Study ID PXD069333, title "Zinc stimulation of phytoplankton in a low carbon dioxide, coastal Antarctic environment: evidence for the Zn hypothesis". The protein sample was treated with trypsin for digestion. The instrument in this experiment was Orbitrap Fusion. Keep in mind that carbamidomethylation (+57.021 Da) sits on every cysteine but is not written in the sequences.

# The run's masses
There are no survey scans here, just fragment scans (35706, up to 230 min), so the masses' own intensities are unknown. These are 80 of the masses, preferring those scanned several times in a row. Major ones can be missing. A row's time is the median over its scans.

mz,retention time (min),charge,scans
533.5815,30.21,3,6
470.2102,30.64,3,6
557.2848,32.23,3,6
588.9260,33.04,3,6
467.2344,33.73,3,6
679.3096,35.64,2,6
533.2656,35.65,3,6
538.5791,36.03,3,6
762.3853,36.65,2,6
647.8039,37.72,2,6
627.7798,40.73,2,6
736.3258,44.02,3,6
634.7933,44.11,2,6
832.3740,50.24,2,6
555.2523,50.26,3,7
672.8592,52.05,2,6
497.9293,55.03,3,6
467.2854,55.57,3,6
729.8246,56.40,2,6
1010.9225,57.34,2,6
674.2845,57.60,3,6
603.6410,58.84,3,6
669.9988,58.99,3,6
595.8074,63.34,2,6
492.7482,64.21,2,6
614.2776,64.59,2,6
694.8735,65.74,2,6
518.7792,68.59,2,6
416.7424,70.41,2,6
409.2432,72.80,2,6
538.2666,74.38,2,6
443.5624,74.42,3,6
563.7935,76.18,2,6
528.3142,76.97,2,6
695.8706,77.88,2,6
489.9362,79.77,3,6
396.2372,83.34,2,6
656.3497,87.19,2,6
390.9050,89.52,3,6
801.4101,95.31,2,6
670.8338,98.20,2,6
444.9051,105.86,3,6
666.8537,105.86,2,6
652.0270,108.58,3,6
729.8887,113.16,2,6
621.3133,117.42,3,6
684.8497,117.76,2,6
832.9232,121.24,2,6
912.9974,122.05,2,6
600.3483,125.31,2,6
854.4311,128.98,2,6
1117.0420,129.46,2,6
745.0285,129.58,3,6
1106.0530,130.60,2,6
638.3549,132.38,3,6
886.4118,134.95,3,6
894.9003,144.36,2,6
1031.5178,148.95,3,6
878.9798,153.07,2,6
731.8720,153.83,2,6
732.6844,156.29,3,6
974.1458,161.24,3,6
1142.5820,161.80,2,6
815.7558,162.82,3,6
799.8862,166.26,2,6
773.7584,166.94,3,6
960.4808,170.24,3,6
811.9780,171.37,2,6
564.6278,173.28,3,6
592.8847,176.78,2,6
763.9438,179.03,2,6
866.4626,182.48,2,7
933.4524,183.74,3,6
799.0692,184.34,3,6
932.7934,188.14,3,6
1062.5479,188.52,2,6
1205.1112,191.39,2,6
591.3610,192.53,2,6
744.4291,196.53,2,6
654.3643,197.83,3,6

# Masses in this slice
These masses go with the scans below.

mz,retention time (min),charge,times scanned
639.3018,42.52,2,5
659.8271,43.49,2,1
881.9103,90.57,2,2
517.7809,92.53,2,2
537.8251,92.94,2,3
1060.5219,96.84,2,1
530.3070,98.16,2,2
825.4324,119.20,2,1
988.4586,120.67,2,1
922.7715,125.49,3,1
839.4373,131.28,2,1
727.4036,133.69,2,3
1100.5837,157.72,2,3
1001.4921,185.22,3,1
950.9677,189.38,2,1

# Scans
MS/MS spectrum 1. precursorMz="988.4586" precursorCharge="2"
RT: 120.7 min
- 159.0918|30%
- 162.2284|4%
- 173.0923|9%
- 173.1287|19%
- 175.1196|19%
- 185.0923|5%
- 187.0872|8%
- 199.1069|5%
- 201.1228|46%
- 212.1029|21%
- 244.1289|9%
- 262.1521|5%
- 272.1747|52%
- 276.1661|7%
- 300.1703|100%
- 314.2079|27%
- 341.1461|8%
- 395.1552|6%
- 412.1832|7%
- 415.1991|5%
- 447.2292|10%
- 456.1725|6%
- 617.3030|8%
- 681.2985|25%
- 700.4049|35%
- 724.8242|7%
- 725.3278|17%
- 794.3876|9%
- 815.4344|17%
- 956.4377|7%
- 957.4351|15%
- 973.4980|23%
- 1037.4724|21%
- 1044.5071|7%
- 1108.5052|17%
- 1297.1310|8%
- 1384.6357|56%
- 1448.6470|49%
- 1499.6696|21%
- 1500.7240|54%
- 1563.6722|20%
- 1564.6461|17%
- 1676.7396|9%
Annotated peaks: y(1) +R = 175.1196, y(2) +S = 262.1521, y(4) +AN = 447.2292, y(6) +SM(ox) = 681.2985, y(7) +I = 794.3876, y(9) +NE = 1037.4724, y(10) +A = 1108.5052, y(13) +PNE = 1448.6470, y(13)^2 = 724.8242, y(14) +D = 1563.6722, y(15) +L = 1676.7396, b(2) +IW = 300.1703, y(6)-CH4SO = 617.3030, y(10)-CH4SO = 1044.5071, y(14)-CH4SO = 1499.6696, a(2) = 272.1747, int. IS-CO = 173.1287, int. IS = 201.1228, int. PN = 212.1029, int. PNE = 341.1461, int. PNEA = 412.1832, int. WLD = 415.1991, int. DPNE = 456.1725, W immonium = 159.0918
Rank 1: IWLDPNEANEISM(ox)ANSR
Confidence: likely

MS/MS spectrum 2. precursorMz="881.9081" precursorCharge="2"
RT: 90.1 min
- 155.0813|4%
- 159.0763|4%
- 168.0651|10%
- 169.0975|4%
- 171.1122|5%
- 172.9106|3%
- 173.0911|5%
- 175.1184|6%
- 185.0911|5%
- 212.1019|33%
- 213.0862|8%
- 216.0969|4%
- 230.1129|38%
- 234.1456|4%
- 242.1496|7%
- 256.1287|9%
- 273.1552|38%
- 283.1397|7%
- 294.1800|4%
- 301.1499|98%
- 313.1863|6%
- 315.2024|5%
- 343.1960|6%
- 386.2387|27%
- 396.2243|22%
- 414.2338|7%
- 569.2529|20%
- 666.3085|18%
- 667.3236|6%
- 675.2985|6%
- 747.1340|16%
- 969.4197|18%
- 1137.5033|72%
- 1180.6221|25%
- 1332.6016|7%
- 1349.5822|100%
Annotated peaks: y(2) +FK = 294.1800, y(5) +NEE = 666.3085, y(8) +STD = 969.4197, y(10) +PA = 1137.5033, y(10)^2 = 569.2529, y(12) +PD = 1349.5822, y(12)^2 = 675.2985, b(2) +AT = 173.0911, b(3) +G = 230.1129, b(4) +A = 301.1499, b(5) +I = 414.2338, b(2)-H2O = 155.0813, b(3)-H2O = 212.1019, b(4)-H2O = 283.1397, b(5)-H2O = 396.2243, a(4) = 273.1552, a(5) = 386.2387, int. TG = 159.0763, int. PA = 169.0975, int. PD-CO = 185.0911, int. PD = 213.0862, int. GAI = 242.1496, int. PAS = 256.1287, int. TGAI = 343.1960
Rank 1: ATGAIPDPASTDNEEFK
Confidence: near certain

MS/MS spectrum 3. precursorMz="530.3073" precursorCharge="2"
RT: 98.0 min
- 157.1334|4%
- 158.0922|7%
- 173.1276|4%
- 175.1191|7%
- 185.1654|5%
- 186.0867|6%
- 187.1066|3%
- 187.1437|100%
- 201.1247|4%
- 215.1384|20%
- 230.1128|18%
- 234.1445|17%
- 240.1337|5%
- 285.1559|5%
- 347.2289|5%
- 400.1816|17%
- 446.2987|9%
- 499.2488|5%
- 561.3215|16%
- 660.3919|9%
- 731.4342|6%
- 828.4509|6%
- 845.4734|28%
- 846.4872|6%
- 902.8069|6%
Annotated peaks: y(2) +SK = 234.1445, y(3) +L = 347.2289, y(4) +V = 446.2987, y(5) +D = 561.3215, y(6) +V = 660.3919, y(7) +A = 731.4342, y(8) +N = 845.4734, b(2) +TL = 215.1384, y(8)-NH3 = 828.4509, a(2) = 187.1437, int. NA-CO = 158.0922, int. LS-CO = 173.1276, int. NA = 186.0867, int. LS = 201.1247, int. NAV = 285.1559, int. NAVD = 400.1816
Rank 1: TLNAVDVLSK
Confidence: near certain

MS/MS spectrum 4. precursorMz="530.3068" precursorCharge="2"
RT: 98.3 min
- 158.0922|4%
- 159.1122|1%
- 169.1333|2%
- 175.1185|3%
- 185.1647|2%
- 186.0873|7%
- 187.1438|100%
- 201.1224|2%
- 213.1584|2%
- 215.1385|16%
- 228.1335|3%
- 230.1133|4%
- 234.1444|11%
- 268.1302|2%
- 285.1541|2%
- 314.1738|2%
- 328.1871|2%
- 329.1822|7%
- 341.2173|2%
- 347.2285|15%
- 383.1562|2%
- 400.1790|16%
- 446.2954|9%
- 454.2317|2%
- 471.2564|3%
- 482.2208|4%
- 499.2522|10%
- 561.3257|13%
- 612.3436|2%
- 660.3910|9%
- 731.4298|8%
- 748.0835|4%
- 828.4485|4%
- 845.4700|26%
Same precursor as scan 3 and at about the same time. The peaks in common include that scan's b(2), y(2), y(3), y(4), y(5), y(6), y(7) and y(8).
Annotated peaks: y(2) +SK = 234.1444, y(3) +L = 347.2285, y(4) +V = 446.2954, y(5) +D = 561.3257, y(6) +V = 660.3910, y(7) +A = 731.4298, y(8) +N = 845.4700, b(2) +TL = 215.1385, b(3) +N = 329.1822, y(8)-NH3 = 828.4485, a(2) = 187.1438, int. NA-CO = 158.0922, int. VL-CO = 185.1647, int. NA = 186.0873, int. LS = 201.1224, int. VL = 213.1584, int. LN = 228.1335, int. NAV = 285.1541, int. DVL = 328.1871, int. NAVD = 400.1790
Rank 1: TLNAVDVLSK
Confidence: near certain

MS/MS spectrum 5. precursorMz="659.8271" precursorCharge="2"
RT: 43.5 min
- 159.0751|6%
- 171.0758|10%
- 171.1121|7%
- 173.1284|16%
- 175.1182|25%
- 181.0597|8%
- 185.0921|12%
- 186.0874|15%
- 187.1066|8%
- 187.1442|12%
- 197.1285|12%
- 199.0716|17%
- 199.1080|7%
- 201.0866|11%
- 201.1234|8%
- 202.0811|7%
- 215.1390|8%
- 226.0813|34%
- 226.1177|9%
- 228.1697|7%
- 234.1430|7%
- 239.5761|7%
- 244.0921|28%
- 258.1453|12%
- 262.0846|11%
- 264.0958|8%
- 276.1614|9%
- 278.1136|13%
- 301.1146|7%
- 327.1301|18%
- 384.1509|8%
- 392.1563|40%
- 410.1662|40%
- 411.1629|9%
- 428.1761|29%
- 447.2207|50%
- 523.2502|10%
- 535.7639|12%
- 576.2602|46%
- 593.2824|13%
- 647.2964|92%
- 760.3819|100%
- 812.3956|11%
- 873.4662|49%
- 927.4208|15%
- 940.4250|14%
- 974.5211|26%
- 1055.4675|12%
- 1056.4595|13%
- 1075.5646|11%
Annotated peaks: y(4) = 447.2207, y(5) +E = 576.2602, y(6) +A = 647.2964, y(7) +I = 760.3819, y(8) +I = 873.4662, y(9) +T = 974.5211, y(10) +T = 1075.5646, b(2) +EN = 244.0921, y(2)-H2O = 258.1453, b(2)-H2O = 226.0813, b(3)-H2O = 327.1301, b(4)-H2O = 428.1761, int. TI-CO = 187.1442, int. TI-H2O = 197.1285, int. AE = 201.0866, int. TI = 215.1390, int. EGN = 301.1146
Rank 1: ENTTIIAEGNEK
Confidence: near certain

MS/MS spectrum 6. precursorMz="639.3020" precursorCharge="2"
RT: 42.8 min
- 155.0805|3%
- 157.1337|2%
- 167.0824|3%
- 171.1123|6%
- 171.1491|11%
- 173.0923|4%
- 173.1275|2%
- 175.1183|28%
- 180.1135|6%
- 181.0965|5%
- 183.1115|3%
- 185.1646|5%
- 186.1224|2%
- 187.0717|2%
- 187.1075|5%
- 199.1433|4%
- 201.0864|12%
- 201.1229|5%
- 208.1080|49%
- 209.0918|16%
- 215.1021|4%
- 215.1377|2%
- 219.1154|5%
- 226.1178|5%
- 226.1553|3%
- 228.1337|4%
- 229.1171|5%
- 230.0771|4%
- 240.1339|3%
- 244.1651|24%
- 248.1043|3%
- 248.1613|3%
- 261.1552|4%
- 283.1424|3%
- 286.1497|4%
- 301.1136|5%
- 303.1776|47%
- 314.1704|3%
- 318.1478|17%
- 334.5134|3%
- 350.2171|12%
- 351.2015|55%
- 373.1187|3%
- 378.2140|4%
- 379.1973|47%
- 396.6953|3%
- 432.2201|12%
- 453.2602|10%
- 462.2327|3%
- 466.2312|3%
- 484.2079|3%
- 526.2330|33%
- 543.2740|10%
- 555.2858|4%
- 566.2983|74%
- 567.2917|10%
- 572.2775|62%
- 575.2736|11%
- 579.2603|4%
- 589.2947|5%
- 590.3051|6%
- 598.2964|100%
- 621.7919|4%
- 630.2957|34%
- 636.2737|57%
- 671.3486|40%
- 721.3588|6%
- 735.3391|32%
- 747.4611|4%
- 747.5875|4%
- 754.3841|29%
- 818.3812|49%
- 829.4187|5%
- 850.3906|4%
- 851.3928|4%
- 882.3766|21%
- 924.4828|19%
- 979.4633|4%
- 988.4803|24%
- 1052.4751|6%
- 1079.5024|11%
Annotated peaks: y(1) +R = 175.1183, y(2) +Q = 303.1776, y(3) +E = 432.2201, y(4) +M(ox) = 579.2603, y(5) +G = 636.2737, y(6) +V = 735.3391, y(7) +M(ox) = 882.3766, y(9) +GI = 1052.4751, y(10)^2 +P = 575.2736, b(2) +QP = 226.1178, b(3) +G = 283.1424, y(2)-NH3 = 286.1497, y(5)-CH4SO = 572.2775, y(6)-CH4SO = 671.3486, y(7)-CH4SO = 818.3812, y(9)-CH4SO = 988.4803, y(10)-CH4SO^2 = 543.2740, b(2)-H2O = 208.1080, b(2)-NH3 = 209.0918, b(4)-H2O = 378.2140, b(4)-NH3 = 379.1973, b(5)-NH3 = 526.2330, p-H2O^2 = 630.2957, int. GIM(ox) = 318.1478
Rank 1: QPGIM(ox)VGM(ox)EQR
Confidence: near certain

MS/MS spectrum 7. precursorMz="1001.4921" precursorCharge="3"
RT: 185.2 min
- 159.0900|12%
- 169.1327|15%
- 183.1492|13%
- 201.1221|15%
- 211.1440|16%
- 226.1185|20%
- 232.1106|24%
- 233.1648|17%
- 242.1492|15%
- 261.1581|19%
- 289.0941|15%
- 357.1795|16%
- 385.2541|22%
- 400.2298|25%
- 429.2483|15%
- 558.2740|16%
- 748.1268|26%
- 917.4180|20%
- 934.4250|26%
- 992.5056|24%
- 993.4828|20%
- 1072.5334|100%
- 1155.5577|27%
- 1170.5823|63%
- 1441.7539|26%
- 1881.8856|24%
Annotated peaks: none
Rank 1: unknown

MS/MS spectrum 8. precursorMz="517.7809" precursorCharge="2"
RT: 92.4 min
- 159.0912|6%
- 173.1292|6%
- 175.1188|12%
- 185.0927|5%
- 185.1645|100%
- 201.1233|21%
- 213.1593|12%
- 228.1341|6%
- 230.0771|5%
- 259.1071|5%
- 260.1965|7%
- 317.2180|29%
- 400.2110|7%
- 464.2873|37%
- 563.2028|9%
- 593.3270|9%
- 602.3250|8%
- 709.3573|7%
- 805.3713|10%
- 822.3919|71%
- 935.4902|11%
Annotated peaks: y(2) +IK = 260.1965, y(3) +G = 317.2180, y(4) +F = 464.2873, y(5) +E = 593.3270, y(7) +ND = 822.3919, y(8) +I = 935.4902, b(2) +VI = 213.1593, y(7)-NH3 = 805.3713, a(2) = 185.1645, int. IN = 228.1341, int. ND = 230.0771
Rank 1: VINDEFGIK
Confidence: near certain

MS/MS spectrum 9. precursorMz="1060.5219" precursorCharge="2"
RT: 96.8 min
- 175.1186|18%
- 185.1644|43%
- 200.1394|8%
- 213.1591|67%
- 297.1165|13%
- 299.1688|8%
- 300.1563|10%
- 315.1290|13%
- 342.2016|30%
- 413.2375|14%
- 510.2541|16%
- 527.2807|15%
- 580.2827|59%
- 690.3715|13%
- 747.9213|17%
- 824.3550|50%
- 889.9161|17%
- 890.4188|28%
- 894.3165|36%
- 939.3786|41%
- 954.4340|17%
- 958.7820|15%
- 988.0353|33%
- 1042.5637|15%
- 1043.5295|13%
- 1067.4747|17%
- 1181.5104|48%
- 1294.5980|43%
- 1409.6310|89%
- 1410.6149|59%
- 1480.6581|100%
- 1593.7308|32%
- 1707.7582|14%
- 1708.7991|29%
Annotated peaks: none
Rank 1: unknown

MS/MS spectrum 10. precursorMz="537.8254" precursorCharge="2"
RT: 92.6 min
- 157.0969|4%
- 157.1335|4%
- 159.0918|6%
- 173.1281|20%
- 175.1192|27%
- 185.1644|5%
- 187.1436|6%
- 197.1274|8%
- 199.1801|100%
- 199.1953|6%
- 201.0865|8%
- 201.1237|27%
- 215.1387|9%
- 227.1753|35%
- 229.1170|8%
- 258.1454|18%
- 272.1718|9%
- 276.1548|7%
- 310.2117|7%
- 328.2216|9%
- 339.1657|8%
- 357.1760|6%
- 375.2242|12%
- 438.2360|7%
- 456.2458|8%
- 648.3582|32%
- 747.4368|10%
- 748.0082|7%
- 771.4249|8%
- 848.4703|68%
Annotated peaks: y(2) +EK = 276.1548, y(3) +V = 375.2242, y(6) +SSV = 648.3582, y(8) +TV = 848.4703, b(2) +LI = 227.1753, b(3) +T = 328.2216, y(2)-H2O = 258.1454, b(3)-H2O = 310.2117, a(2) = 199.1801, int. TV-CO = 173.1281, int. IT-CO = 187.1436, int. IT-H2O = 197.1274, int. TV = 201.1237, int. IT = 215.1387, int. VE = 229.1170
Rank 1: LITVSSVVEK
Confidence: near certain

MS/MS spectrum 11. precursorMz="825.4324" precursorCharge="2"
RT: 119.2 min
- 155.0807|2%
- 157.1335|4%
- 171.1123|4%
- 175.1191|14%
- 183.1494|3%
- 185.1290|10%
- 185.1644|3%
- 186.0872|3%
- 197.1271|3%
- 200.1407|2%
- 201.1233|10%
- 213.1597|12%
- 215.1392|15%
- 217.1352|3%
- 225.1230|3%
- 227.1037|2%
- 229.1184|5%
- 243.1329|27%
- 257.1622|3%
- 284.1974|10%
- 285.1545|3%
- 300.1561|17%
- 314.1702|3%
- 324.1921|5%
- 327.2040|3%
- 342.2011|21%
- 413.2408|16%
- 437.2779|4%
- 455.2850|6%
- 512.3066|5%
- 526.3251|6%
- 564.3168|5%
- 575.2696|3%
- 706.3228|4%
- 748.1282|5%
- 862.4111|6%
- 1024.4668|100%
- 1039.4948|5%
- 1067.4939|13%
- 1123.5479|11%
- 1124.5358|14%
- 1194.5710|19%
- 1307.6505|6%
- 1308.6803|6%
Annotated peaks: y(1) +R = 175.1191, y(10) = 1024.4668, y(12) +GL = 1194.5710, y(13) +L = 1307.6505, b(2) +EL = 243.1329, b(3) +V = 342.2011, b(4) +L = 455.2850, b(5) +G = 512.3066, b(2)-H2O = 225.1230, b(3)-H2O = 324.1921, b(4)-H2O = 437.2779, a(2) = 215.1392, int. LG = 171.1123, int. LV-CO = 185.1644, int. LV = 213.1597, int. LGL = 284.1974
Rank 1: ELVLGLQNSSGTFGAR picked at isotope +1
Confidence: likely

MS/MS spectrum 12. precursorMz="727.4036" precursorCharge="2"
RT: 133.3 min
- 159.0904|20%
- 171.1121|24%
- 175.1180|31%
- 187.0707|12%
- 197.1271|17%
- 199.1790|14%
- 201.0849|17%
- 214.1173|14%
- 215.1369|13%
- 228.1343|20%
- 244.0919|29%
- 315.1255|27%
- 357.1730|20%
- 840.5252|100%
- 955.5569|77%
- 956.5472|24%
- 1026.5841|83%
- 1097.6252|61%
Annotated peaks: y(1) +R = 175.1180, y(7) = 840.5252, y(8) +D = 955.5569, y(9) +A = 1026.5841, y(10) +A = 1097.6252, b(2) +LG = 171.1121, b(3) +G = 228.1343, b(4) +E = 357.1730, int. GE = 187.0707, int. LT-H2O = 197.1271, int. EA = 201.0849, int. LT = 215.1369, int. GGE = 244.0919, int. GGEA = 315.1255
Rank 1: LGGEAADLPLLTQR
Confidence: near certain

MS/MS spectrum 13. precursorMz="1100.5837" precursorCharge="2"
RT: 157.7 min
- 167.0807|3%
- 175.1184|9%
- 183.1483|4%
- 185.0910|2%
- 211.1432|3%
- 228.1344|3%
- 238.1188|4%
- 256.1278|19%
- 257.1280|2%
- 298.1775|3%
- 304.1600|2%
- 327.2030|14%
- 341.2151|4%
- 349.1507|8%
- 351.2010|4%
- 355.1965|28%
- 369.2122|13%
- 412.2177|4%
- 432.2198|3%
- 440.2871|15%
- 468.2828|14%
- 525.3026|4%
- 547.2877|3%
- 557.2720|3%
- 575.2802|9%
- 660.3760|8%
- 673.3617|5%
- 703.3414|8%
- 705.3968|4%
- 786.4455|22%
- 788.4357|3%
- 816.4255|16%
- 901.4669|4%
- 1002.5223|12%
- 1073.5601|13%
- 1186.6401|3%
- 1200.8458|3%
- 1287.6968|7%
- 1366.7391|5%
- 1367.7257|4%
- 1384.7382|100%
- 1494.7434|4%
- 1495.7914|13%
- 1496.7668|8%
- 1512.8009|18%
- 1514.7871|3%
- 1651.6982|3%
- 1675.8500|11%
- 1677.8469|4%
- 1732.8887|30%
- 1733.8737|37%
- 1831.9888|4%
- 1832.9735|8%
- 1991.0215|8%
Annotated peaks: none
Rank 1: no reliable match

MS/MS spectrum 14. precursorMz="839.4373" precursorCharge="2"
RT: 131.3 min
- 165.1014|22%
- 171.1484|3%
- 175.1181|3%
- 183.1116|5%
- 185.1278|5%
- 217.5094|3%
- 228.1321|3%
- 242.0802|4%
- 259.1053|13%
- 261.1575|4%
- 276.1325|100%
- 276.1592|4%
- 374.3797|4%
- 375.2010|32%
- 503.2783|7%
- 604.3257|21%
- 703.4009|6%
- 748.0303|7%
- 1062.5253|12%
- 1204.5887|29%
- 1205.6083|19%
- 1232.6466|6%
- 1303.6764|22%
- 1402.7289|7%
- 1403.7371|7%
Annotated peaks: y(2) +EK = 276.1592, y(4) +NI = 503.2783, y(5) +T = 604.3257, y(6) +V = 703.4009, y(11) = 1204.5887, y(12) +V = 1303.6764, b(2) +FQ = 276.1325, b(3) +V = 375.2010, b(13) = 1402.7289, b(2)-NH3 = 259.1053, int. QV = 228.1321, b(13) isotope = 1403.7371
Rank 1: FQVVGDDLTVTNIEK
Confidence: near certain

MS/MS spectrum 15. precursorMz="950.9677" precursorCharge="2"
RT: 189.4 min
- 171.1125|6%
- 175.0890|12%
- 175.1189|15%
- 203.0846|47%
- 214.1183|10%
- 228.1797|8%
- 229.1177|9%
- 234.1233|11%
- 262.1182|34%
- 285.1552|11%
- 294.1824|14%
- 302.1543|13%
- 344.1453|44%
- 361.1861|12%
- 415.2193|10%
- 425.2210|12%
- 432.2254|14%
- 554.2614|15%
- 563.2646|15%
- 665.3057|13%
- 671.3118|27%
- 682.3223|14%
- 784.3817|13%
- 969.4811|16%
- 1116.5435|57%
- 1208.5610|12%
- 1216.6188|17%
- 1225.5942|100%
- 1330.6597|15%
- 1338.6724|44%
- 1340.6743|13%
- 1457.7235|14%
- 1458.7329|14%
Annotated peaks: y(2) +FK = 294.1824, y(3) +M = 425.2210, y(4) +E = 554.2614, y(5) +Q = 682.3223, y(11) = 1225.5942, y(12) +I = 1338.6724, b(2) +MA = 203.0846, b(3) +V = 302.1543, b(5) +NF = 563.2646, y(11)-NH3 = 1208.5610, a(2) = 175.0890, int. AV = 171.1125, int. VN = 214.1183, int. NF-CO = 234.1233, int. NF = 262.1182, int. AVN = 285.1552, int. VNF = 361.1861, int. AVNF = 432.2254
Rank 1: MAVNFIGNSTAIQEMFK
Confidence: near certain

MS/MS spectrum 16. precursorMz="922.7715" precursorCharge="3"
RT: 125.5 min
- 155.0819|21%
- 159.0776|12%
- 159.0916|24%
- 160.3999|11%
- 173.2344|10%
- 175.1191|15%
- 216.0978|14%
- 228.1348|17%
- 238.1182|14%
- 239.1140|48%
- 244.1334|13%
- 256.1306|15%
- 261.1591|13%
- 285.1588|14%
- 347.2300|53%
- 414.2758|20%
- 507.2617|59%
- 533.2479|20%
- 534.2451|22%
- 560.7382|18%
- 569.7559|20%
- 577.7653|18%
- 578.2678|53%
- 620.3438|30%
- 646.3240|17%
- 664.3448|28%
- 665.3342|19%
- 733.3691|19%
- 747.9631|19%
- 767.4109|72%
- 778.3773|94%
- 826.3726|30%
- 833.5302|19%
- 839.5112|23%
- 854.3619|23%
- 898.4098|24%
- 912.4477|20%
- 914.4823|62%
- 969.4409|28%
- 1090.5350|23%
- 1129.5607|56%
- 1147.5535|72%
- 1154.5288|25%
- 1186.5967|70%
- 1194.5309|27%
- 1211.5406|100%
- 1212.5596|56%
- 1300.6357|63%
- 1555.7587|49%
Annotated peaks: y(3) +TVK = 347.2300, y(4) +C = 507.2617, y(5) +L = 620.3438, y(6) +F = 767.4109, y(7) +F = 914.4823, y(9) +SQ = 1129.5607, y(10) +G = 1186.5967, y(11) +N = 1300.6357, y(14) +PGT = 1555.7587, y(14)^2 = 778.3773, b(2) +HT = 239.1140, b(7) = 664.3448, b(9) +SM(ox) = 898.4098, b(10) +A = 969.4409, b(12) +NA = 1154.5288, b(12)^2 = 577.7653, b(13) +G = 1211.5406, b(6)-H2O = 533.2479, b(7)-H2O = 646.3240, b(8)-H2O = 733.3691, b(12)-CH4SO = 1090.5350, b(13)-CH4SO = 1147.5535, b(13)-NH3 = 1194.5309, b(19)-NH3^2 = 854.3619, int. GP = 155.0819, int. TG = 159.0776, int. TN = 216.0978, int. TGP-H2O = 238.1182, int. TGP = 256.1306, int. FL = 261.1591
Rank 1: HTGPGTLSM(ox)ANAGPGTNGSQFFLCTVK
Confidence: near certain

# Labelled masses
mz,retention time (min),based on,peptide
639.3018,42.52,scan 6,QPGIM(ox)VGM(ox)EQR
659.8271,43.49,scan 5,ENTTIIAEGNEK
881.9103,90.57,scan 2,ATGAIPDPASTDNEEFK
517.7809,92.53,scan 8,VINDEFGIK
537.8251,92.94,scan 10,LITVSSVVEK
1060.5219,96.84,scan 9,unassigned
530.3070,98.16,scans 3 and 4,TLNAVDVLSK
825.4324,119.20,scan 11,ELVLGLQNSSGTFGAR picked at isotope +1 (uncertain)
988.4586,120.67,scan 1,IWLDPNEANEISM(ox)ANSR (uncertain)
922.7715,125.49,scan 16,HTGPGTLSM(ox)ANAGPGTNGSQFFLCTVK
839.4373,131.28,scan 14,FQVVGDDLTVTNIEK
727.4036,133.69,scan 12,LGGEAADLPLLTQR
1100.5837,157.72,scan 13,unassigned
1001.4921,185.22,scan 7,unassigned
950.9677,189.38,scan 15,MAVNFIGNSTAIQEMFK